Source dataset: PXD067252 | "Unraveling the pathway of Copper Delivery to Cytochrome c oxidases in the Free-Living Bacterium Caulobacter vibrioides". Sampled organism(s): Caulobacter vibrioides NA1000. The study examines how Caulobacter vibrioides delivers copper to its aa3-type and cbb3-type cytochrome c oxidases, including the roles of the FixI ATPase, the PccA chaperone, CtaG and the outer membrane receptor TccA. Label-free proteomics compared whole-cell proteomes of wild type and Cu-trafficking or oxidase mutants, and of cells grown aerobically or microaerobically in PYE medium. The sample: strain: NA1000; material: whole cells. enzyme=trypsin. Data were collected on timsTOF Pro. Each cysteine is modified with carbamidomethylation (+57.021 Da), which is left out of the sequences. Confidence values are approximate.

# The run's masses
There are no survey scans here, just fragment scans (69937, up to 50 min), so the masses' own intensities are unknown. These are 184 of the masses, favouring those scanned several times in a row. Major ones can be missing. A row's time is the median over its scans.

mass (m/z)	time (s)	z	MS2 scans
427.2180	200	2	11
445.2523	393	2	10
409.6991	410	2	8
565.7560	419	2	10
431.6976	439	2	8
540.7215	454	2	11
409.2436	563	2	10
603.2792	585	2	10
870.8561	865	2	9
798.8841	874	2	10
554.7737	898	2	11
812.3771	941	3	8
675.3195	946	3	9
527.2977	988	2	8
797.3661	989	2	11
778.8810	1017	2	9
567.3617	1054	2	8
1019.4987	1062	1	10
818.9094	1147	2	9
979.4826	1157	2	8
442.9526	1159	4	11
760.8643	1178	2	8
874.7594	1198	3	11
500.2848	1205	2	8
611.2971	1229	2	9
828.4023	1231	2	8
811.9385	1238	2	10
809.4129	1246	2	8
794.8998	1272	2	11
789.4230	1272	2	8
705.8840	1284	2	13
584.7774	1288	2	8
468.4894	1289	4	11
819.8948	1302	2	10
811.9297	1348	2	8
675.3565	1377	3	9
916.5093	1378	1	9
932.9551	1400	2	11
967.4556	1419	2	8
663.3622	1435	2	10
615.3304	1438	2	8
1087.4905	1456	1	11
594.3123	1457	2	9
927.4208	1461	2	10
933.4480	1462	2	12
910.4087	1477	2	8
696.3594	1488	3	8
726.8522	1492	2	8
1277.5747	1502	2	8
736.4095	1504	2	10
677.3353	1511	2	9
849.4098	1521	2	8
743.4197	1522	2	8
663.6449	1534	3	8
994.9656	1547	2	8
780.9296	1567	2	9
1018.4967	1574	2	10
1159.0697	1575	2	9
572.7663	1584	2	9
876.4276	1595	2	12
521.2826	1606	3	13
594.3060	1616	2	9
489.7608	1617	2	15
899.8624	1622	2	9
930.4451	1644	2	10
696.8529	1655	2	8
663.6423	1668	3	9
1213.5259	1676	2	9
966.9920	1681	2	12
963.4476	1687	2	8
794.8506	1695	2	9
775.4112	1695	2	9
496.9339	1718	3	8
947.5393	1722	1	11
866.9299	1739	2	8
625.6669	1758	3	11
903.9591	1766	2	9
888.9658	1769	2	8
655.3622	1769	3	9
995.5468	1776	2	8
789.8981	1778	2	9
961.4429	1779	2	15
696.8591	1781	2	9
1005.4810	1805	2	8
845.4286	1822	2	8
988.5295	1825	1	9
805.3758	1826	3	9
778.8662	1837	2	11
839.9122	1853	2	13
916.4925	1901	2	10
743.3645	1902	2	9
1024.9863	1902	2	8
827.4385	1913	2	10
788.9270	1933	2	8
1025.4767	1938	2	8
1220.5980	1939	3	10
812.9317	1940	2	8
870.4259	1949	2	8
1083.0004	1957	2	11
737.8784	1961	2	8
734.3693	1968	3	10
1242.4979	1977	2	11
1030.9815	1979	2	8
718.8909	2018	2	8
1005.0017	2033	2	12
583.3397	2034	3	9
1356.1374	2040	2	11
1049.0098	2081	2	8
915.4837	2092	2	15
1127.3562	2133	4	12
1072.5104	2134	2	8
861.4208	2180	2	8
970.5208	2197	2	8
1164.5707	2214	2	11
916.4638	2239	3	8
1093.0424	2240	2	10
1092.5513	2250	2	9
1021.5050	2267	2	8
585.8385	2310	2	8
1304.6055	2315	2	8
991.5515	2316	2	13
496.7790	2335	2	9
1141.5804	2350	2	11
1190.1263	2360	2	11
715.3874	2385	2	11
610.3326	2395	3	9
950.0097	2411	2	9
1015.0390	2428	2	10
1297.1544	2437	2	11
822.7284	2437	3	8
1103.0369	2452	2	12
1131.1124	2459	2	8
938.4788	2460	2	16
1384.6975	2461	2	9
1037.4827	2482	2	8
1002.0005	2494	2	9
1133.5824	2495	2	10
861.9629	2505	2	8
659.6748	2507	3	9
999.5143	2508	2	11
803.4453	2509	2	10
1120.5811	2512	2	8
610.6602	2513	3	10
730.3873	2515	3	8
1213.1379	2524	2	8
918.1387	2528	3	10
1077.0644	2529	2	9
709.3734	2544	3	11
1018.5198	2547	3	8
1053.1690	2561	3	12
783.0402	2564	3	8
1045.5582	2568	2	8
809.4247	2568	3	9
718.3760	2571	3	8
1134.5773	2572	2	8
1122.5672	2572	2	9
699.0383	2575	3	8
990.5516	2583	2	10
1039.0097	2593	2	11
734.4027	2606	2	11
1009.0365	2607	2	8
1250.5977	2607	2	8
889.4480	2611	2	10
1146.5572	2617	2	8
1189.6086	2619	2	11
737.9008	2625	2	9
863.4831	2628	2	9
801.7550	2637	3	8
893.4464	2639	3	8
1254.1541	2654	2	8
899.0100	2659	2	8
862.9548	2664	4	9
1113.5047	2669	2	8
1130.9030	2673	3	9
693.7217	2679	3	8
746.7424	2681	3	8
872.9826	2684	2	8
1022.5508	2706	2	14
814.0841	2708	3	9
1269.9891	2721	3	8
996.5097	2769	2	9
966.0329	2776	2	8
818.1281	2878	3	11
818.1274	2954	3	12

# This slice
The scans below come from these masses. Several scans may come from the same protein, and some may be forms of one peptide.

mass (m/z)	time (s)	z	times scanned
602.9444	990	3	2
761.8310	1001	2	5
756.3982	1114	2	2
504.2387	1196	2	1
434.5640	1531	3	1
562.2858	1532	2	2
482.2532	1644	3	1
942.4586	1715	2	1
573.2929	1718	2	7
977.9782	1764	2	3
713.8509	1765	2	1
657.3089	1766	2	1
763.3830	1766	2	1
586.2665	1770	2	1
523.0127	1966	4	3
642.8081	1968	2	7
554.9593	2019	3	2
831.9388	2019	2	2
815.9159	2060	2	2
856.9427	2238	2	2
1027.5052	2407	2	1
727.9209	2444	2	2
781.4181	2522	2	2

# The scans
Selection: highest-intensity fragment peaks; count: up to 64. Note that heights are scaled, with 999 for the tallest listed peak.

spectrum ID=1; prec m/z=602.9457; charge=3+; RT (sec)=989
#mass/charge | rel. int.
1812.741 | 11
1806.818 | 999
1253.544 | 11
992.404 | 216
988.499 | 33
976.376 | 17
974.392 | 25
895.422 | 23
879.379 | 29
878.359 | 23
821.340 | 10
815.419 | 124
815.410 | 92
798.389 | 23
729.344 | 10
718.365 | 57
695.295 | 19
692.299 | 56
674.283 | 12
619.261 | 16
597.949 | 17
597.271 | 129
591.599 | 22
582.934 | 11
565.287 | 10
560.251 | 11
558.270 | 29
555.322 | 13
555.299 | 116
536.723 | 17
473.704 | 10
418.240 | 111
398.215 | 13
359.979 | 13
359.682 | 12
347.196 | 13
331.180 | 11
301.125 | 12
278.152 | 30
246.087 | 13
Fragment assignments: 418.240 is y4; 555.299 is y5 +H; 278.152 is y5²⁺; 718.365 is y6 +Y; 359.682 is y6²⁺; 815.419 is y7 +P; 558.270 is y10²⁺ +EGN; 692.299 is b5; 821.340 is b6 +E; 878.359 is b7 +G; 992.404 is b8 +N; 695.295 is b11²⁺ +PYH; 798.389 is y7-NH3; 560.251 is b4-NH3; 674.283 is b5-H2O; 974.392 is b8-H2O; 536.723 is b9-NH3²⁺; 597.271 is precursor-NH3³⁺; 1806.818 is precursor
Peptide call: QRYEDEGNPYHATAR, probability 99%
From: Methylcrotonyl-CoA carboxylase carboxyl transferase subunit (CCNA_02252, A0A0H3CBL1)

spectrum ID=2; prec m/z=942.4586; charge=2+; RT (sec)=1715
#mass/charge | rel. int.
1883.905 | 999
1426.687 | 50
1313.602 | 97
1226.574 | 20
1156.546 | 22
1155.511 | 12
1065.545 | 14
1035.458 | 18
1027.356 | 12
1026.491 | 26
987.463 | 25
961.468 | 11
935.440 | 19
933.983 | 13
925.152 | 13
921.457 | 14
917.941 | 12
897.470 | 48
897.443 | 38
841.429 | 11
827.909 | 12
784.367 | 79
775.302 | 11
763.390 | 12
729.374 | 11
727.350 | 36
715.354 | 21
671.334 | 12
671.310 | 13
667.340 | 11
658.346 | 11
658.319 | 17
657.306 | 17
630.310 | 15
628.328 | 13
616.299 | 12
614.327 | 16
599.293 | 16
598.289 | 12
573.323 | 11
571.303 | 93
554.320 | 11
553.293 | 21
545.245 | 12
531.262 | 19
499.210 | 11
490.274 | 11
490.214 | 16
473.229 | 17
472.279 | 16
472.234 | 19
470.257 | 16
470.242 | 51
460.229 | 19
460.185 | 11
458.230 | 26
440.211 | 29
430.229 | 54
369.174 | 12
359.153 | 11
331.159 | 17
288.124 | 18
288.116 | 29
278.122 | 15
Fragment assignments: 470.242 is y4; 599.293 is y5 +E; 727.350 is y7 +GA; 784.367 is y8 +G; 897.443 is y9 +L; 1026.491 is y10 +E; 1226.574 is y12 +AE; 1313.602 is y13 +S; 657.306 is y13²⁺; 1426.687 is y14 +I; 763.390 is y15²⁺ +V; 827.909 is y16²⁺ +E; 359.153 is b4; 458.230 is b5 +V; 571.303 is b6 +I; 658.346 is b7 +S; 729.374 is b8 +A; 987.463 is b10 +EE; 440.211 is b5-H2O; 553.293 is b6-H2O; 331.159 is a4; 430.229 is a5; 1883.905 is precursor; 288.116 is TGE internal
Peptide call: ATGEVISAEELGGAETHGR, probability 99%
From: Methylcrotonyl-CoA carboxylase carboxyl transferase subunit (CCNA_02252, A0A0H3CBL1)

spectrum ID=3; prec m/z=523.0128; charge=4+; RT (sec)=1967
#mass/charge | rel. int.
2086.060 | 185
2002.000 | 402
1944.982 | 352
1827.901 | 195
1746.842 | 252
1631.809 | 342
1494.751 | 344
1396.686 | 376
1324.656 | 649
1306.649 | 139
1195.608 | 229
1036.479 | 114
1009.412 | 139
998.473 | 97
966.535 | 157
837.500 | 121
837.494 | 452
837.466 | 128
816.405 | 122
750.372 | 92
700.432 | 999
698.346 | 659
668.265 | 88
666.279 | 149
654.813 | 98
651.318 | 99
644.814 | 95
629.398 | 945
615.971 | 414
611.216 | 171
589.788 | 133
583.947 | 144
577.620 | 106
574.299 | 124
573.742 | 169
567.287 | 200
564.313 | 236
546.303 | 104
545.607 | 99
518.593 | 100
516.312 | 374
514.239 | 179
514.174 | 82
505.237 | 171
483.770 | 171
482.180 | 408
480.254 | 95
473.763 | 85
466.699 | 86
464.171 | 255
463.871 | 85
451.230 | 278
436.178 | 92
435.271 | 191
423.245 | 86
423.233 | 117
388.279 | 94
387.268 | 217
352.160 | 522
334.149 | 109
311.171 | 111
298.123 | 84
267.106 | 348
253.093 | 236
Fragment assignments: 387.268 is y3 +IVR; 516.312 is y4 +E; 629.398 is y5 +L; 700.432 is y6 +A; 837.494 is y7 +H; 966.535 is y8 +E; 483.770 is y8²⁺; 1195.608 is y10 +ND; 1324.656 is y11 +E; 698.346 is y12²⁺ +A; 1494.751 is y13 +V; 1631.809 is y14 +H; 816.405 is y14²⁺; 1746.842 is y15 +D; 615.971 is y16³⁺ +V; 1944.982 is y17 +V; 2002.000 is y18 +G; 463.871 is b13³⁺; 589.788 is y10-NH3²⁺; 1306.649 is y11-H2O; 1827.901 is y16-H2O; 253.093 is DH internal; 267.106 is EH internal; 352.160 is VDH internal; 451.230 is VVDH internal
Peptide call: SGVVDHVAENDEHALEIVR, probability 99%
From: Methylcrotonyl-CoA carboxylase carboxyl transferase subunit (CCNA_02252, A0A0H3CBL1)

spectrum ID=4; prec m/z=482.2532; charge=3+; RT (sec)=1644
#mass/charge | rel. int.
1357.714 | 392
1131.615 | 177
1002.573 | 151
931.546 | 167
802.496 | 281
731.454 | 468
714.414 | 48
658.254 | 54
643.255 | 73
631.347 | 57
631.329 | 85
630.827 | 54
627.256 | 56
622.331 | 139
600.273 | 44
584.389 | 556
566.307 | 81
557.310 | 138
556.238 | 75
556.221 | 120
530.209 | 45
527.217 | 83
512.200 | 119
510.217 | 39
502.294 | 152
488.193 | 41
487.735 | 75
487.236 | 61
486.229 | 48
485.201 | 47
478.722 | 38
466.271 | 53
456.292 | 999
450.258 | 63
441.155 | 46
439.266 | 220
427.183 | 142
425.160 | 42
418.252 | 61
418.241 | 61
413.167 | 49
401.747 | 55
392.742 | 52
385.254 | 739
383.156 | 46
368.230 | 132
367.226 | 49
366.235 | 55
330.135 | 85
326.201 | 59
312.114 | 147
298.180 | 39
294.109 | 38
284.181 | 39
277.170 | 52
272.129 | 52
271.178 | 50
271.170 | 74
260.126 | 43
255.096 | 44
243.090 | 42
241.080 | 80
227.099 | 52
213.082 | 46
Fragment assignments: 385.254 is y3 +PIR; 456.292 is y4 +A; 584.389 is y5 +K; 731.454 is y6 +F; 366.235 is y6²⁺; 802.496 is y7 +A; 401.747 is y7²⁺; 931.546 is y8 +E; 466.271 is y8²⁺; 1002.573 is y9 +A; 1131.615 is y10 +E; 566.307 is y10²⁺; 630.827 is y11²⁺ +E; 1357.714 is y12 +P; 643.255 is b6; 271.178 is y2-NH3; 368.230 is y3-NH3; 439.266 is y4-NH3; 284.181 is y5-NH3²⁺; 557.310 is y10-H2O²⁺; 622.331 is y11-NH3²⁺; 425.160 is b4-H2O; 486.229 is b9-H2O²⁺; 427.183 is PEEA internal; 556.221 is PEEAE internal
Peptide call: SPEEAEAFKAPIR, probability 99%
From: Methylcrotonyl-CoA carboxylase carboxyl transferase subunit (CCNA_02252, A0A0H3CBL1)

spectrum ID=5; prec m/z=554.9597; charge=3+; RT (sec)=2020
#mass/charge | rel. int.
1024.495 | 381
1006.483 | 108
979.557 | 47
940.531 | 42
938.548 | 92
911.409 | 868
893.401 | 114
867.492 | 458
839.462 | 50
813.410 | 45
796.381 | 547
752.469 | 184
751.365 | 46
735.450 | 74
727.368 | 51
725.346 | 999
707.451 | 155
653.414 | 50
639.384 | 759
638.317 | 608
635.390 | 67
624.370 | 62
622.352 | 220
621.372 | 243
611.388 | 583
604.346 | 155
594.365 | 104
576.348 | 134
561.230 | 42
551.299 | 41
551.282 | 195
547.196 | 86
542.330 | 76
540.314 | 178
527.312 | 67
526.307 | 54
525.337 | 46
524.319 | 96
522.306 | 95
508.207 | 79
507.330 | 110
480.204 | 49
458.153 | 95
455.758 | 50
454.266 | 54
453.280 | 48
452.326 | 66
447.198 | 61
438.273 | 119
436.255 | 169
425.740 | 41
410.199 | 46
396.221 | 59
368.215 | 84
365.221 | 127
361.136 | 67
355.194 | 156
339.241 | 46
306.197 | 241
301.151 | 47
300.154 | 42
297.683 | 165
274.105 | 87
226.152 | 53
Fragment assignments: 365.221 is y3 +FAK; 436.255 is y4 +A; 551.282 is y5 +D; 638.317 is y6 +S; 725.346 is y7 +S; 796.381 is y8 +A; 911.409 is y9 +D; 1024.495 is y10 +I; 226.152 is b2 +PK; 339.241 is b3 +L; 453.280 is b4 +N; 540.314 is b5 +S; 639.384 is b6 +V; 752.469 is b7 +I; 867.492 is b8 +D; 893.401 is y9-H2O; 447.198 is y9-H2O²⁺; 1006.483 is y10-H2O; 522.306 is b5-H2O; 621.372 is b6-H2O; 622.352 is b6-NH3; 735.450 is b7-NH3; 425.740 is b8-NH3²⁺; 611.388 is a6; 274.105 is DAS internal; 300.154 is IDA internal; 301.151 is NSV internal; 361.136 is DASS internal
Peptide call: PKLNSVIDASSDAFAK, probability 99%
From: Methylcrotonyl-CoA carboxylase carboxyl transferase subunit (CCNA_02252, A0A0H3CBL1)

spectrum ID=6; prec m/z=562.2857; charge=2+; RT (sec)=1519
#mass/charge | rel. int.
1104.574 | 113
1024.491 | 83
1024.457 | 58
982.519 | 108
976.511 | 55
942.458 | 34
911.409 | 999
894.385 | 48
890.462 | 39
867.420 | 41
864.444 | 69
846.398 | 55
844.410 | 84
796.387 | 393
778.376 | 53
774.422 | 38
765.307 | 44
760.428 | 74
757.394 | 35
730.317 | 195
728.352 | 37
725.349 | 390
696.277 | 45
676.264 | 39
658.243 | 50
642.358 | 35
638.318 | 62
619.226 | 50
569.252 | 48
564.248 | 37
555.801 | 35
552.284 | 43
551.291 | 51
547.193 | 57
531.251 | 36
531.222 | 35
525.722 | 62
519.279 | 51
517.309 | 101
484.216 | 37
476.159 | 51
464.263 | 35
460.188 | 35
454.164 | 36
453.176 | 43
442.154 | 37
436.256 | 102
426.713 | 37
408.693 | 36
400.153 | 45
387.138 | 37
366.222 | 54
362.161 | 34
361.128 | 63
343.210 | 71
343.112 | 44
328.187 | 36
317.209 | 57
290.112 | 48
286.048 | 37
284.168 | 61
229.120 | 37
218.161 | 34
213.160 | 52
Compared with scan 5, the neutral mass is about 539.30 Da lighter. The peaks in common include that scan's y4, y5, y6, y7, y8, y9 and y10. Shifted by that mass: scan 5's b8 to 328.187 (b3 here).
Fragment assignments: 436.256 is y4; 551.291 is y5 +D; 638.318 is y6 +S; 725.349 is y7 +S; 796.387 is y8 +A; 911.409 is y9 +D; 1024.491 is y10 +I; 213.160 is b2 +VI; 328.187 is b3 +D; 778.376 is y8-H2O; 894.385 is y9-NH3; 229.120 is ID internal
Peptide call: VIDASSDAFAK, probability 99%
From: Methylcrotonyl-CoA carboxylase carboxyl transferase subunit (CCNA_02252, A0A0H3CBL1)

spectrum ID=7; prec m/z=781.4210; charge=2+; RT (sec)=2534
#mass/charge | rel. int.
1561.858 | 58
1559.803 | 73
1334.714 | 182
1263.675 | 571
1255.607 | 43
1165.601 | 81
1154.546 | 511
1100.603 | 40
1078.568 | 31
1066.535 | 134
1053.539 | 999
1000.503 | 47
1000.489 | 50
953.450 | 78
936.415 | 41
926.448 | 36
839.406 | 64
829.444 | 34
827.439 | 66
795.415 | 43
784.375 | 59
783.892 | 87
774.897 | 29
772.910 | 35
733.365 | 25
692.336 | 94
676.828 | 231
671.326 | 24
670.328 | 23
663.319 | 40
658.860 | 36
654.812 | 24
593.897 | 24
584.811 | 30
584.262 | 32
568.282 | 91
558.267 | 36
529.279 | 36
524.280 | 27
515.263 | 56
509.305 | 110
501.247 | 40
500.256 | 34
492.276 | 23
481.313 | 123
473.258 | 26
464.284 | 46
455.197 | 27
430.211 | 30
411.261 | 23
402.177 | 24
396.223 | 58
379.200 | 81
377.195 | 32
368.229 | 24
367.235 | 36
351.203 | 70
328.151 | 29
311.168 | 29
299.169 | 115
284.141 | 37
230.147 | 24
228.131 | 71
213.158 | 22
Fragment assignments: 827.439 is y7; 1053.539 is y9 +PE; 1263.675 is y11 +PI; 1334.714 is y12 +A; 228.131 is b2 +LN; 299.169 is b3 +A; 396.223 is b4 +P; 509.305 is b5 +I; 658.860 is y12-H2O²⁺; 379.200 is b4-NH3; 492.276 is b5-NH3; 368.229 is a4; 481.313 is a5; 772.910 is precursor-NH3²⁺; 328.151 is PET internal
Peptide call: LNAPIPETTFGVFR, probability 65%
From: Methylcrotonyl-CoA carboxylase carboxyl transferase subunit (CCNA_02252, A0A0H3CBL1), if the peptide is right

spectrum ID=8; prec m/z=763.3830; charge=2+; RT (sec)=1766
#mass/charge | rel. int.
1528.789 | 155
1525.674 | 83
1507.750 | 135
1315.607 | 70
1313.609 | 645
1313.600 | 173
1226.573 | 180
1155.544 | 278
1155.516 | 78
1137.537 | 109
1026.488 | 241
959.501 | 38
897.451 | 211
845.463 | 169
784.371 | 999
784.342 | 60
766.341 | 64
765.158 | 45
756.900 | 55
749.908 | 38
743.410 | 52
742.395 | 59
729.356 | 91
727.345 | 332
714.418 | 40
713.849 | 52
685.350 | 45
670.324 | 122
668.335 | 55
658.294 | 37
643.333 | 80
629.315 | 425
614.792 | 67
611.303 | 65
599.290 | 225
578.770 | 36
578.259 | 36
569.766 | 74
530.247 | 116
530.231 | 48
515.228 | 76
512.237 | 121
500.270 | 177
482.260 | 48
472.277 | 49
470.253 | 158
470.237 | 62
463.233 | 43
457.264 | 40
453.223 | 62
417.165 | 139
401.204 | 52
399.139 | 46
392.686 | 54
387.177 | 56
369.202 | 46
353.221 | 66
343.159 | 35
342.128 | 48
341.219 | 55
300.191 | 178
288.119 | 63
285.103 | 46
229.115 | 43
Against scan 2, the neutral mass is about 358.15 Da lighter. The peaks in common include that scan's y4, y5, y7, y8, y9, y10, y12 and y13. Shifted by that mass: scan 2's b7 to 300.191 (b3 here), b10 to 629.315 (b6 here).
Fragment assignments: 369.202 is y3 +HGR; 470.253 is y4 +T; 599.290 is y5 +E; 670.324 is y6 +A; 727.345 is y7 +G; 784.371 is y8 +G; 392.686 is y8²⁺; 897.451 is y9 +L; 1026.488 is y10 +E; 1155.544 is y11 +E; 1226.573 is y12 +A; 1313.609 is y13 +S; 713.849 is y14²⁺ +I; 300.191 is b3 +VIS; 500.270 is b5 +AE; 629.315 is b6 +E; 742.395 is b7 +L; 453.223 is y4-NH3; 1137.537 is y11-H2O; 569.766 is y11-NH3²⁺; 353.221 is b4-H2O; 482.260 is b5-H2O; 611.303 is b6-H2O; 472.277 is a5; 288.119 is SAE internal; 401.204 is ISAE internal
Peptide call: VISAEELGGAETHGR, probability 99%
From: Methylcrotonyl-CoA carboxylase carboxyl transferase subunit (CCNA_02252, A0A0H3CBL1)

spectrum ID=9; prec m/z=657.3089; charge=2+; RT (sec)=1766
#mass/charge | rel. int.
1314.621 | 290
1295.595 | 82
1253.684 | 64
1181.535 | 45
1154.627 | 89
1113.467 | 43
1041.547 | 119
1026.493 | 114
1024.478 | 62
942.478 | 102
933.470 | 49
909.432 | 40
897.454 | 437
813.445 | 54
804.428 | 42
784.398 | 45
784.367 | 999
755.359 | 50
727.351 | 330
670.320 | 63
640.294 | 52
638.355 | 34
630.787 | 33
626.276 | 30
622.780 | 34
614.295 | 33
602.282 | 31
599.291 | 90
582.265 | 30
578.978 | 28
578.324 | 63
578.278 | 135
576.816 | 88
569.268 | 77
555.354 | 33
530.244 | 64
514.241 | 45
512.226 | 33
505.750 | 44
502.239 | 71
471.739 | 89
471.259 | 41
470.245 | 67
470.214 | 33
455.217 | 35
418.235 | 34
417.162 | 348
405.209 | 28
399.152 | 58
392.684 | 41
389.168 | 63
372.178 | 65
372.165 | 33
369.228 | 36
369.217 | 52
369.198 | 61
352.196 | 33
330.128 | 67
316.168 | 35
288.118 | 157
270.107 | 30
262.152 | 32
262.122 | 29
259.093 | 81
Compared with scan 8, this peptide measures about 212.15 Da lighter. Recurring here: that scan's y4, y5, y6, y7, y8, y8²⁺, y9 and y10. Moved by the same mass: that scan's b5 to 288.118 (b3 here), b6 to 417.162 (b4 here), b7 to 530.244 (b5 here).
Fragment assignments: 369.198 is y3 +HGR; 470.245 is y4 +T; 599.291 is y5 +E; 670.320 is y6 +A; 727.351 is y7 +G; 784.367 is y8 +G; 392.684 is y8²⁺; 897.454 is y9 +L; 1026.493 is y10 +E; 578.278 is y11²⁺ +E; 288.118 is b3 +SAE; 417.162 is b4 +E; 530.244 is b5 +L; 582.265 is y5-NH3; 270.107 is b3-H2O; 399.152 is b4-H2O; 512.226 is b5-H2O; 626.276 is b7-H2O; 389.168 is a4; 259.093 is EE internal; 330.128 is AEE internal; 372.178 is EEL internal
Peptide call: SAEELGGAETHGR, probability 99%
From: Methylcrotonyl-CoA carboxylase carboxyl transferase subunit (CCNA_02252, A0A0H3CBL1)

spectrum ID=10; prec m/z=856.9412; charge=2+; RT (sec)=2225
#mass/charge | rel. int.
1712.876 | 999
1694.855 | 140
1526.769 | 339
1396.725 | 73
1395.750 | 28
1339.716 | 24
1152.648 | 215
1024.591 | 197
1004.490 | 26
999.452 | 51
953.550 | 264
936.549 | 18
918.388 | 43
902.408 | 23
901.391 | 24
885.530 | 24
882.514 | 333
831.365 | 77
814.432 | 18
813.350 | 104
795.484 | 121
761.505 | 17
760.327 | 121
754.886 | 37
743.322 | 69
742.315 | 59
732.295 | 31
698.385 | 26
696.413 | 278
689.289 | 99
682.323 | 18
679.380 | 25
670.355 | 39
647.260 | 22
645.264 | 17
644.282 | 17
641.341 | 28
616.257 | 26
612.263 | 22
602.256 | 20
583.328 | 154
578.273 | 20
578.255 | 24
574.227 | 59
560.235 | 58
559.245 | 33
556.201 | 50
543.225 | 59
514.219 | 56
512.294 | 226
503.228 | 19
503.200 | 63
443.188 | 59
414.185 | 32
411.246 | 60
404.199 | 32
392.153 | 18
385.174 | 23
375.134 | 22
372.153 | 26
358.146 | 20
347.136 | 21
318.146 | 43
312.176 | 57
Fragment assignments: 312.176 is y2 +HR; 411.246 is y3 +V; 512.294 is y4 +T; 583.328 is y5 +A; 696.413 is y6 +L; 795.484 is y7 +V; 882.514 is y8 +S; 953.550 is y9 +A; 1024.591 is y10 +A; 1152.648 is y11 +Q; 641.341 is y12²⁺ +E; 1395.750 is y14 +GG; 1526.769 is y15 +M; 318.146 is b3 +SVM; 689.289 is b7; 760.327 is b8 +A; 831.365 is b9 +A; 918.388 is b10 +S; 679.380 is y6-NH3; 754.886 is y15-H2O²⁺; 414.185 is b5-H2O; 543.225 is b6-H2O; 742.315 is b8-H2O; 813.350 is b9-H2O; 999.452 is b11-H2O; 1712.876 is precursor; 372.153 is GGEQ internal; 375.134 is MGGE internal
Peptide call: SVMGGEQAASVLATVHR, probability 99%
From: Methylcrotonyl-CoA carboxylase carboxyl transferase subunit (CCNA_02252, A0A0H3CBL1)

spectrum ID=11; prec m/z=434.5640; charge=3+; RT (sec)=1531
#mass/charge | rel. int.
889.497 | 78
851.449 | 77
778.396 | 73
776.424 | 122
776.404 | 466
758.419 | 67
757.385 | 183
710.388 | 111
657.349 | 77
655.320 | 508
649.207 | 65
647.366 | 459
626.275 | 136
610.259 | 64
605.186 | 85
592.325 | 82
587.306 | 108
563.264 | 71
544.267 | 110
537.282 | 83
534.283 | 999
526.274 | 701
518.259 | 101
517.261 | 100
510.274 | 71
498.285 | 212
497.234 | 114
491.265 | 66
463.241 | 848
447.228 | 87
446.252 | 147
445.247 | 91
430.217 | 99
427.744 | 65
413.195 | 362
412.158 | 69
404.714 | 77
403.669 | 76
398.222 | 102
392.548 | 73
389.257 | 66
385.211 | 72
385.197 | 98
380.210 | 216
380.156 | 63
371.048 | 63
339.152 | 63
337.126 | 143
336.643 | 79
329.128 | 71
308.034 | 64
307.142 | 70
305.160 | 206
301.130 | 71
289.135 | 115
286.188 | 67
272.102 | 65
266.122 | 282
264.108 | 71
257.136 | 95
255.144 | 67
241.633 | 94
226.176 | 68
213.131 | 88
Fragment assignments: 463.241 is y3 +CKR; 534.283 is y4 +A; 647.366 is y5 +L; 776.404 is y6 +E; 889.497 is y7 +I; 445.247 is y7²⁺; 587.306 is y9²⁺ +HF; 266.122 is b3 +GAH; 413.195 is b4 +F; 526.274 is b5 +I; 655.320 is b6 +E; 286.188 is y2-NH3; 517.261 is y4-NH3; 510.274 is y8-NH3²⁺; 385.197 is a4
Peptide call: GAHFIELACKR, probability 99%
From: Methylcrotonyl-CoA carboxylase carboxyl transferase subunit (CCNA_02252, A0A0H3CBL1)

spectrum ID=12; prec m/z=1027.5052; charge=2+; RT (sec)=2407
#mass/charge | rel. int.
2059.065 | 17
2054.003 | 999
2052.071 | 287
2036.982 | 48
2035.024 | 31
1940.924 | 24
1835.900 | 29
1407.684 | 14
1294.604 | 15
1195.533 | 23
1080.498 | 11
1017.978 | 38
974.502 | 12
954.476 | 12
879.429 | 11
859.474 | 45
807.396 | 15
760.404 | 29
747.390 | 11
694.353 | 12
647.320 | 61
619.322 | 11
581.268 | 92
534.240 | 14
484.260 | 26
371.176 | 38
Fragment assignments: 581.268 is y5; 694.353 is y6 +L; 879.429 is y8 +AN; 1080.498 is y11 +SGG; 1195.533 is y12 +D; 1294.604 is y13 +V; 1407.684 is y14 +L; 1940.924 is y18; 371.176 is b3 +LPC; 484.260 is b4 +L; 647.320 is b5 +Y; 760.404 is b6 +L; 859.474 is b7 +V; 974.502 is b8 +D; 1835.900 is b17; 2054.003 is precursor; 534.240 is PCLY internal
Peptide call: LPCLYLVDSGGANLPHQAE, probability 99%
From: Methylcrotonyl-CoA carboxylase carboxyl transferase subunit (CCNA_02252, A0A0H3CBL1)

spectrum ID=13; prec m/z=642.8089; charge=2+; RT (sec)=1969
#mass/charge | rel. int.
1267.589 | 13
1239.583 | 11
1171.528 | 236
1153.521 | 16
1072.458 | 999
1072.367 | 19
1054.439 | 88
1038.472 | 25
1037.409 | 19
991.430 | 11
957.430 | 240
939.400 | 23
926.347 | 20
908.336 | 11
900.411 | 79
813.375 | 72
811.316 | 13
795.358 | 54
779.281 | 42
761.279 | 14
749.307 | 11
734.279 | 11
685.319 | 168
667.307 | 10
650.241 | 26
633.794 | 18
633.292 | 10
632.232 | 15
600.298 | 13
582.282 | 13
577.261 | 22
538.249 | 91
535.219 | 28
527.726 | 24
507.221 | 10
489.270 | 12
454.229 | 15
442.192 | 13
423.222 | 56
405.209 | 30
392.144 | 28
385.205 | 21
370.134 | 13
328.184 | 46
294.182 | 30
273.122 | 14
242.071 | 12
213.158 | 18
Fragment assignments: 294.182 is y2 +FK; 423.222 is y3 +E; 538.249 is y4 +D; 685.319 is y5 +F; 813.375 is y6 +Q; 900.411 is y7 +S; 957.430 is y8 +G; 1072.458 is y9 +D; 1171.528 is y10 +V; 213.158 is b2 +IV; 328.184 is b3 +D; 385.205 is b4 +G; 600.298 is b6 +SQ; 991.430 is b9 +FDE; 405.209 is y3-H2O; 667.307 is y5-H2O; 795.358 is y6-H2O; 442.192 is y7-NH3²⁺; 1054.439 is y9-H2O; 527.726 is y9-H2O²⁺; 1153.521 is y10-H2O; 577.261 is y10-H2O²⁺; 454.229 is b5-H2O; 582.282 is b6-H2O; 633.794 is precursor-H2O²⁺; 392.144 is FDE internal
Peptide call: IVDGSQFDEFK, probability 99%
From: Methylcrotonyl-CoA carboxylase carboxyl transferase subunit (CCNA_02252, A0A0H3CBL1)

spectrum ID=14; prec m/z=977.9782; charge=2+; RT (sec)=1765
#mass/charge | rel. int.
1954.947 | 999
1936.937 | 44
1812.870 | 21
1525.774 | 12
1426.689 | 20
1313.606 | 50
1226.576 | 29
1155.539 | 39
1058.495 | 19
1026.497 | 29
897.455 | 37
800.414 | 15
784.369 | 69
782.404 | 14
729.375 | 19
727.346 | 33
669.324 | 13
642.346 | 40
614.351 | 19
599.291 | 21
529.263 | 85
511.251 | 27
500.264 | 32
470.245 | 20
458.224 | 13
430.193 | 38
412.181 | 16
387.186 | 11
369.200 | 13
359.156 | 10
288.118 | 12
Relative to scan 2, the neutral mass is about 71.04 Da heavier. The peaks in common include scan 2's y5, y7, y8, y9, y10, y12, y13 and y14. Shifted by that mass: scan 2's b4 to 430.193 (b5 here), b5 to 529.263 (b6 here), b6 to 642.346 (b7 here), b7 to 729.375 (b8 here), b8 to 800.414 (b9 here).
Fragment assignments: 369.200 is y3 +HGR; 470.245 is y4 +T; 599.291 is y5 +E; 727.346 is y7 +GA; 784.369 is y8 +G; 897.455 is y9 +L; 1026.497 is y10 +E; 1155.539 is y11 +E; 1226.576 is y12 +A; 1313.606 is y13 +S; 1426.689 is y14 +I; 1525.774 is y15 +V; 1812.870 is y18 +TGE; 430.193 is b5; 529.263 is b6 +V; 642.346 is b7 +I; 729.375 is b8 +S; 800.414 is b9 +A; 1058.495 is b11 +EE; 412.181 is b5-H2O; 511.251 is b6-H2O; 782.404 is b9-H2O; 614.351 is a7; 1954.947 is precursor; 288.118 is TGE internal; 359.156 is ATGE internal; 387.186 is TGEV internal
Peptide call: AATGEVISAEELGGAETHGR, probability 99%
From: Methylcrotonyl-CoA carboxylase carboxyl transferase subunit (CCNA_02252, A0A0H3CBL1)

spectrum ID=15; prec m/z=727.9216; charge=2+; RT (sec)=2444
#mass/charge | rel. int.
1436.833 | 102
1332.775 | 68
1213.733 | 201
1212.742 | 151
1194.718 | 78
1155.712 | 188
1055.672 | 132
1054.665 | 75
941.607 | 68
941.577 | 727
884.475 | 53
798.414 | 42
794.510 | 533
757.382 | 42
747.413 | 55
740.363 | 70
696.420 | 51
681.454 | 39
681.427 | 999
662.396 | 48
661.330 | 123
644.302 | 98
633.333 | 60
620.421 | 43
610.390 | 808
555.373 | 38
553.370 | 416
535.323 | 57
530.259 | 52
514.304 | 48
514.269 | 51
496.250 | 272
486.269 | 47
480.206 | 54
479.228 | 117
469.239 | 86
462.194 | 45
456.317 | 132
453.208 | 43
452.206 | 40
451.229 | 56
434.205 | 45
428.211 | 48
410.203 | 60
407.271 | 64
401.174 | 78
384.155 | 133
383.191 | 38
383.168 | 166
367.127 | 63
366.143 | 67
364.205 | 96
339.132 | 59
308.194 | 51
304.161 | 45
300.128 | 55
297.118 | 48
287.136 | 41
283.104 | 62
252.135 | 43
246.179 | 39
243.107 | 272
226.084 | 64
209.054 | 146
Fragment assignments: 246.179 is y2 +VK; 456.317 is y4 +PL; 553.370 is y5 +P; 610.390 is y6 +G; 681.427 is y7 +A; 794.510 is y8 +L; 941.577 is y9 +F; 1054.665 is y10 +I; 1155.712 is y11 +T; 1212.742 is y12 +G; 243.107 is b2 +NQ; 300.128 is b3 +G; 401.174 is b4 +T; 514.269 is b5 +I; 661.330 is b6 +F; 1194.718 is y12-H2O; 226.084 is b2-NH3; 283.104 is b3-NH3; 383.168 is b4-H2O; 384.155 is b4-NH3; 496.250 is b5-H2O; 644.302 is b6-NH3; 757.382 is b7-NH3; 486.269 is a5; 633.333 is a6; 252.135 is GPP internal; 287.136 is QGT internal; 308.194 is PPL internal
Peptide call: NQGTIFLAGPPLVK, probability 99%
From: Methylcrotonyl-CoA carboxylase carboxyl transferase subunit (CCNA_02252, A0A0H3CBL1)

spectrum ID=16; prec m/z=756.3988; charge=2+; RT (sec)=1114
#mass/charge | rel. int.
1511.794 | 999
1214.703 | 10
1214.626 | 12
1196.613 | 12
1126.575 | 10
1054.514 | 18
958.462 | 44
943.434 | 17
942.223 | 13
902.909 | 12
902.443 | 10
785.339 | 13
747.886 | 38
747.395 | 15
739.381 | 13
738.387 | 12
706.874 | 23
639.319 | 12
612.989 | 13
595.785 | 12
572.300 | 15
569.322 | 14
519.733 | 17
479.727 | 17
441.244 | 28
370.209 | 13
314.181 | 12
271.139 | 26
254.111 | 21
Fragment assignments: 958.462 is y9; 706.874 is y14²⁺; 370.209 is b4; 441.244 is b5 +A; 1054.514 is y10-NH3; 1196.613 is y12-NH3; 747.395 is precursor-H2O²⁺; 747.886 is precursor-NH3²⁺; 1511.794 is precursor
Peptide call: VAQAALGGPESARER, probability 90%
From: Methylcrotonyl-CoA carboxylase carboxyl transferase subunit (CCNA_02252, A0A0H3CBL1)

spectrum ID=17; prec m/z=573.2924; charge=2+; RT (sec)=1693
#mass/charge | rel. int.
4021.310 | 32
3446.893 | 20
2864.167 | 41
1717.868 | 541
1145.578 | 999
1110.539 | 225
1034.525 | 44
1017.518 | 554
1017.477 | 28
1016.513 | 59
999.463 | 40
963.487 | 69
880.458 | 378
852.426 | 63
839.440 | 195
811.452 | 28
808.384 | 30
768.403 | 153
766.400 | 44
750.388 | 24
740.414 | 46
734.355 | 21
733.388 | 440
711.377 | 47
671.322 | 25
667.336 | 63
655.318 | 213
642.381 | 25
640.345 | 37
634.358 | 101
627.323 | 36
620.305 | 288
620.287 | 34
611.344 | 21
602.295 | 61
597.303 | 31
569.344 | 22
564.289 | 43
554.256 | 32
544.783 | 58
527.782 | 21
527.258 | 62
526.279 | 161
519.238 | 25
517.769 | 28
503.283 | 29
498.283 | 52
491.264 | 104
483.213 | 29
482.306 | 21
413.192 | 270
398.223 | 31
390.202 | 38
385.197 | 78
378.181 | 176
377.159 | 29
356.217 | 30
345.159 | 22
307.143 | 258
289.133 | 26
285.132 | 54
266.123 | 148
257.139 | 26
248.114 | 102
Against scan 11, the neutral mass is about 156.10 Da lighter. Recurring here: scan 11's b3, b4, b5 and b6. Shifted by that mass: that scan's y3 to 307.143 (y2 here), y4 to 378.181 (y3 here), y5 to 491.264 (y4 here), y6 to 620.305 (y5 here), y7 to 733.388 (y6 here).
Fragment assignments: 307.143 is y2 +CK; 378.181 is y3 +A; 491.264 is y4 +L; 620.305 is y5 +E; 733.388 is y6 +I; 880.458 is y7 +F; 1017.518 is y8 +H; 544.783 is y9²⁺ +A; 266.123 is b3 +GAH; 413.192 is b4 +F; 526.279 is b5 +I; 655.318 is b6 +E; 768.403 is b7 +L; 839.440 is b8 +A; 999.463 is b9 +C; 289.133 is y2-H2O; 602.295 is y5-H2O; 248.114 is b3-H2O; 750.388 is b7-H2O; 385.197 is a4; 498.283 is a5; 627.323 is a6; 564.289 is precursor-H2O²⁺; 1145.578 is precursor; 257.139 is HF-CO internal; 285.132 is HF internal; 345.159 is LAC internal; 356.217 is IEL internal; 390.202 is FIE internal; 503.283 is FIEL internal; 527.258 is HFIE internal
Peptide call: GAHFIELACK, probability 99%
From: Methylcrotonyl-CoA carboxylase carboxyl transferase subunit (CCNA_02252, A0A0H3CBL1)

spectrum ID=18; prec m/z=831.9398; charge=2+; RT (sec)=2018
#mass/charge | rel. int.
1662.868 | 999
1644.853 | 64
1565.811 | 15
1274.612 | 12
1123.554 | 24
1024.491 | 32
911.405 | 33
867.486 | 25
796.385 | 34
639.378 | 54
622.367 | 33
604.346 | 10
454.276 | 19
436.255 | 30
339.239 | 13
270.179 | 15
The same neutral mass as scan 5, in a different charge state and at about the same time. Recurring here: that scan's b3, b6, b8, y4, y8, y9 and y10.
Fragment assignments: 436.255 is y4; 796.385 is y8; 911.405 is y9 +D; 1024.491 is y10 +I; 1123.554 is y11 +V; 1565.811 is y15; 339.239 is b3 +PKL; 639.378 is b6 +NSV; 867.486 is b8 +ID; 1662.868 is precursor
Peptide call: PKLNSVIDASSDAFAK, probability 90%
From: Methylcrotonyl-CoA carboxylase carboxyl transferase subunit (CCNA_02252, A0A0H3CBL1)

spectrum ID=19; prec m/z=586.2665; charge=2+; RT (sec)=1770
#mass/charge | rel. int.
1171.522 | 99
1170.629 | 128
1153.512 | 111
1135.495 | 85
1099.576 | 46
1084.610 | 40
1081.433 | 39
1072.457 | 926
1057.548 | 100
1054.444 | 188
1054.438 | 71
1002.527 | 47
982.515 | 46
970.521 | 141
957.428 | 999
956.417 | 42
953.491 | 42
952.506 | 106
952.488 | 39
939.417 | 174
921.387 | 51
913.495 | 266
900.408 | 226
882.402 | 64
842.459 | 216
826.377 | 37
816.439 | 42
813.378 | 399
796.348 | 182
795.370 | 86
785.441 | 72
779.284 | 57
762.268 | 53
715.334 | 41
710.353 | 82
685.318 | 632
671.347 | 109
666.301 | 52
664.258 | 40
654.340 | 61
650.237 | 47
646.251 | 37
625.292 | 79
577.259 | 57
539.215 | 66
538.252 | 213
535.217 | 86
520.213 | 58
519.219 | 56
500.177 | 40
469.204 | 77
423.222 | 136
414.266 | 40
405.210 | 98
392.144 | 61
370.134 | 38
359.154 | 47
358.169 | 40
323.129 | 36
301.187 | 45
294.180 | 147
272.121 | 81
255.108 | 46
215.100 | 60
Against scan 13, the neutral mass is about 113.08 Da lighter. Shared peaks include that scan's y2, y3, y4, y5, y6, y7, y8 and y9. Shifted by that mass: that scan's b3 to 215.100 (b2 here), b4 to 272.121 (b3 here).
Fragment assignments: 294.180 is y2 +FK; 423.222 is y3 +E; 538.252 is y4 +D; 685.318 is y5 +F; 813.378 is y6 +Q; 900.408 is y7 +S; 957.428 is y8 +G; 1072.457 is y9 +D; 215.100 is b2 +VD; 272.121 is b3 +G; 359.154 is b4 +S; 405.210 is y3-H2O; 795.370 is y6-H2O; 796.348 is y6-NH3; 882.402 is y7-H2O; 939.417 is y8-H2O; 1054.444 is y9-H2O; 469.204 is b5-H2O; 577.259 is precursor-H2O²⁺; 1171.522 is precursor; 392.144 is FDE internal; 539.215 is FDEF internal
Peptide call: VDGSQFDEFK, probability 99%
From: Methylcrotonyl-CoA carboxylase carboxyl transferase subunit (CCNA_02252, A0A0H3CBL1)

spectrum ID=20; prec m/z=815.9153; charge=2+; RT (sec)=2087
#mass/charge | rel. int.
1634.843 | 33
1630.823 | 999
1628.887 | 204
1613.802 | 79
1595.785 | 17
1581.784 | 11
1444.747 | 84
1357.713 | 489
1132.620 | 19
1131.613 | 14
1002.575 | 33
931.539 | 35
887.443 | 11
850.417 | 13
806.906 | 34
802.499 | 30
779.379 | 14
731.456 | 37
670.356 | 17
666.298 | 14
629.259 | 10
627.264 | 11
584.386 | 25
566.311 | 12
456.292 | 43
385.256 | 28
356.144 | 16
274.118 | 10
Against scan 4, the neutral mass is about 186.08 Da heavier. Shared peaks include scan 4's y5, y6, y7, y8, y9, y10, y10²⁺ and y12.
Fragment assignments: 385.256 is y3 +PIR; 456.292 is y4 +A; 584.386 is y5 +K; 731.456 is y6 +F; 802.499 is y7 +A; 931.539 is y8 +E; 1002.575 is y9 +A; 1131.613 is y10 +E; 566.311 is y10²⁺; 1357.713 is y12 +PE; 1444.747 is y13 +S; 274.118 is b2 +WS; 629.259 is b5 +PEE; 670.356 is y12-H2O²⁺; 806.906 is precursor-H2O²⁺; 1630.823 is precursor; 356.144 is PEE internal; 627.264 is PEEAEA internal
Peptide call: WSPEEAEAFKAPIR, probability 99%
From: Methylcrotonyl-CoA carboxylase carboxyl transferase subunit (CCNA_02252, A0A0H3CBL1)

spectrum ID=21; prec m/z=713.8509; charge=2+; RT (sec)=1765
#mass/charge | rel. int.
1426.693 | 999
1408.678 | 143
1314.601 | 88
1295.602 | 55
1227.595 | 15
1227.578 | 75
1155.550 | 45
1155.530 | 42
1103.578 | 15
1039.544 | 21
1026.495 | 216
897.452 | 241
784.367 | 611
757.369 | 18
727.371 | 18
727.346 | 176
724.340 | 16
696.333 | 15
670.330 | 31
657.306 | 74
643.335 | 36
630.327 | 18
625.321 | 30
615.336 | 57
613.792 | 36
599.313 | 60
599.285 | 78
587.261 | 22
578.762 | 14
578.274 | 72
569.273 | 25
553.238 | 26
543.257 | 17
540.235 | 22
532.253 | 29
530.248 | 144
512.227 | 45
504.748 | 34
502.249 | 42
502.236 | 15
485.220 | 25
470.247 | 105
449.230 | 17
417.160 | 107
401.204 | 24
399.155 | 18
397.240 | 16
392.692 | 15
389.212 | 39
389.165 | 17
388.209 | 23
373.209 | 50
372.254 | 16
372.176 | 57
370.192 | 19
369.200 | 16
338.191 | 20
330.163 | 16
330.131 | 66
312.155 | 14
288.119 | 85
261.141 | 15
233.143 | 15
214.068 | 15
Relative to scan 8, this peptide measures about 99.06 Da lighter. Recurring here: that scan's y5, y6, y7, y8, y8²⁺, y9, y10 and y11. Shifted by that mass: that scan's b5 to 401.204 (b4 here), b6 to 530.248 (b5 here), b7 to 643.335 (b6 here).
Fragment assignments: 369.200 is y3 +HGR; 470.247 is y4 +T; 599.285 is y5 +E; 670.330 is y6 +A; 727.346 is y7 +G; 784.367 is y8 +G; 392.692 is y8²⁺; 897.452 is y9 +L; 449.230 is y9²⁺; 1026.495 is y10 +E; 1155.530 is y11 +E; 578.274 is y11²⁺; 613.792 is y12²⁺ +A; 657.306 is y13²⁺ +S; 401.204 is b4; 530.248 is b5 +E; 643.335 is b6 +L; 757.369 is b8 +GG; 504.748 is y10-H2O²⁺; 569.273 is y11-H2O²⁺; 1295.602 is y13-H2O; 512.227 is b5-H2O; 625.321 is b6-H2O; 373.209 is a4; 502.249 is a5; 615.336 is a6; 1426.693 is precursor; 288.119 is SAE internal; 330.131 is AEE internal; 372.176 is EEL internal; 417.160 is SAEE internal
Peptide call: ISAEELGGAETHGR, probability 99%
From: Methylcrotonyl-CoA carboxylase carboxyl transferase subunit (CCNA_02252, A0A0H3CBL1)

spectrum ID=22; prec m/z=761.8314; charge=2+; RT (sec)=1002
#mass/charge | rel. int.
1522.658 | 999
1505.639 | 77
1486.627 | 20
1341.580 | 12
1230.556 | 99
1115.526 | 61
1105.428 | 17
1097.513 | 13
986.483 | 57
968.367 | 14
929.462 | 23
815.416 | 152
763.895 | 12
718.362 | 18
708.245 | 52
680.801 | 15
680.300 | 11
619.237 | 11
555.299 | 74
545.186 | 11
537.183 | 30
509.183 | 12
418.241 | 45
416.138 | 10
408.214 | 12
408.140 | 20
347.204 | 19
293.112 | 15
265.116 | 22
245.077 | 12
Relative to scan 1, this peptide measures about 284.17 Da lighter. Recurring here: that scan's y4, y5, y6 and y7. Shifted by that mass: that scan's b5 to 408.140 (b3 here), b6 to 537.183 (b4 here), b8 to 708.245 (b6 here).
Fragment assignments: 347.204 is y3 +TAR; 418.241 is y4 +A; 555.299 is y5 +H; 718.362 is y6 +Y; 815.416 is y7 +P; 408.214 is y7²⁺; 929.462 is y8 +N; 986.483 is y9 +G; 1115.526 is y10 +E; 1230.556 is y11 +D; 680.300 is y12²⁺ +E; 293.112 is b2 +YE; 408.140 is b3 +D; 537.183 is b4 +E; 708.245 is b6 +GN; 968.367 is b8 +PY; 1105.428 is b9 +H; 1097.513 is y10-H2O; 1341.580 is y12-H2O; 265.116 is a2; 1522.658 is precursor; 680.801 is y12²⁺ iso1
Peptide call: YEDEGNPYHATAR, probability 99%
From: Methylcrotonyl-CoA carboxylase carboxyl transferase subunit (CCNA_02252, A0A0H3CBL1)

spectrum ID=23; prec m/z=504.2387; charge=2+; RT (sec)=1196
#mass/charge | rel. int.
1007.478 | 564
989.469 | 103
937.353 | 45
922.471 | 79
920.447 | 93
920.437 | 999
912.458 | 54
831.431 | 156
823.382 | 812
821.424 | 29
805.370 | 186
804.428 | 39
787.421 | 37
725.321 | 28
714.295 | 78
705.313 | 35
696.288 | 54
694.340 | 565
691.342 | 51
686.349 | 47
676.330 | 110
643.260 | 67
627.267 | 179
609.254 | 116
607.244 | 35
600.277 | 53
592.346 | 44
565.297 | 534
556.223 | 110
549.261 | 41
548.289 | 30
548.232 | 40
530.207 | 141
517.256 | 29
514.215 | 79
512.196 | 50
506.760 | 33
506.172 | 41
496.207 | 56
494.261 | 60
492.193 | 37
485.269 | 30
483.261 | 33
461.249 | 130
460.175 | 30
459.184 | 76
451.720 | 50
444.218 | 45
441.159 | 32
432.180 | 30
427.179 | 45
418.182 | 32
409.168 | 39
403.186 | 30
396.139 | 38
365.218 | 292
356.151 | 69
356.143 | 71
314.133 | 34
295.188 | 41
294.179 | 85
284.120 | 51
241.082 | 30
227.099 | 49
Relative to scan 4, this peptide measures about 437.27 Da lighter. The peaks in common include scan 4's b6. Shifted by that mass: scan 4's y6 to 294.179 (y2 here), y7 to 365.218 (y3 here), y8 to 494.261 (y4 here), y9 to 565.297 (y5 here), y10 to 694.340 (y6 here).
Fragment assignments: 294.179 is y2 +FK; 365.218 is y3 +A; 494.261 is y4 +E; 565.297 is y5 +A; 694.340 is y6 +E; 823.382 is y7 +E; 920.437 is y8 +P; 314.133 is b3 +SPE; 514.215 is b5 +EA; 643.260 is b6 +E; 714.295 is b7 +A; 676.330 is y6-H2O; 805.370 is y7-H2O; 403.186 is y7-H2O²⁺; 451.720 is y8-H2O²⁺; 496.207 is b5-H2O; 696.288 is b7-H2O; 356.143 is PEE internal; 427.179 is PEEA internal; 556.223 is PEEAE internal
Peptide call: SPEEAEAFK, probability 99%
From: Methylcrotonyl-CoA carboxylase carboxyl transferase subunit (CCNA_02252, A0A0H3CBL1)

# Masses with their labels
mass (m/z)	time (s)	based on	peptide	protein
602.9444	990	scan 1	QRYEDEGNPYHATAR	Methylcrotonyl-CoA carboxylase carboxyl transferase subunit (A0A0H3CBL1)
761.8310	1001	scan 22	YEDEGNPYHATAR	Methylcrotonyl-CoA carboxylase carboxyl transferase subunit (A0A0H3CBL1)
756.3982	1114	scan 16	VAQAALGGPESARER	Methylcrotonyl-CoA carboxylase carboxyl transferase subunit (A0A0H3CBL1)
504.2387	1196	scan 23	SPEEAEAFK	Methylcrotonyl-CoA carboxylase carboxyl transferase subunit (A0A0H3CBL1)
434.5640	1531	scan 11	GAHFIELACKR	Methylcrotonyl-CoA carboxylase carboxyl transferase subunit (A0A0H3CBL1)
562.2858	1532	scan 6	VIDASSDAFAK	Methylcrotonyl-CoA carboxylase carboxyl transferase subunit (A0A0H3CBL1)
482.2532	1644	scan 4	SPEEAEAFKAPIR	Methylcrotonyl-CoA carboxylase carboxyl transferase subunit (A0A0H3CBL1)
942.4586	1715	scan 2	ATGEVISAEELGGAETHGR	Methylcrotonyl-CoA carboxylase carboxyl transferase subunit (A0A0H3CBL1)
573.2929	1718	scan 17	GAHFIELACK	Methylcrotonyl-CoA carboxylase carboxyl transferase subunit (A0A0H3CBL1)
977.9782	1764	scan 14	AATGEVISAEELGGAETHGR	Methylcrotonyl-CoA carboxylase carboxyl transferase subunit (A0A0H3CBL1)
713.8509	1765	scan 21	ISAEELGGAETHGR	Methylcrotonyl-CoA carboxylase carboxyl transferase subunit (A0A0H3CBL1)
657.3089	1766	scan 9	SAEELGGAETHGR	Methylcrotonyl-CoA carboxylase carboxyl transferase subunit (A0A0H3CBL1)
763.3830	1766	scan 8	VISAEELGGAETHGR	Methylcrotonyl-CoA carboxylase carboxyl transferase subunit (A0A0H3CBL1)
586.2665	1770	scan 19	VDGSQFDEFK	Methylcrotonyl-CoA carboxylase carboxyl transferase subunit (A0A0H3CBL1)
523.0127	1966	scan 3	SGVVDHVAENDEHALEIVR	Methylcrotonyl-CoA carboxylase carboxyl transferase subunit (A0A0H3CBL1)
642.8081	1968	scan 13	IVDGSQFDEFK	Methylcrotonyl-CoA carboxylase carboxyl transferase subunit (A0A0H3CBL1)
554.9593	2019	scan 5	PKLNSVIDASSDAFAK	Methylcrotonyl-CoA carboxylase carboxyl transferase subunit (A0A0H3CBL1)
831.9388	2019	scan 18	PKLNSVIDASSDAFAK	Methylcrotonyl-CoA carboxylase carboxyl transferase subunit (A0A0H3CBL1)
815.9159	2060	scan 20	WSPEEAEAFKAPIR	Methylcrotonyl-CoA carboxylase carboxyl transferase subunit (A0A0H3CBL1)
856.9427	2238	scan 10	SVMGGEQAASVLATVHR	Methylcrotonyl-CoA carboxylase carboxyl transferase subunit (A0A0H3CBL1)
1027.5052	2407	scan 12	LPCLYLVDSGGANLPHQAE	Methylcrotonyl-CoA carboxylase carboxyl transferase subunit (A0A0H3CBL1)
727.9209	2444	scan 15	NQGTIFLAGPPLVK	Methylcrotonyl-CoA carboxylase carboxyl transferase subunit (A0A0H3CBL1)
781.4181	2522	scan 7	LNAPIPETTFGVFR (uncertain)	Methylcrotonyl-CoA carboxylase carboxyl transferase subunit (A0A0H3CBL1), if the peptide is right

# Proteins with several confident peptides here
- Scans 1, 2, 3, 4, 5, 6, 8, 9, 10, 11, 12, 13, 14, 15, 16, 17, 18, 19, 20, 21, 22 and 23: 21 peptides of Methylcrotonyl-CoA carboxylase carboxyl transferase subunit (CCNA_02252, A0A0H3CBL1). These scans cover residues 2-17, 33-47, 137-155, 207-240, 242-260, 310-320, 356-366, 443-459 and 464-492 of its 530 residues. Scan 7 may belong here too.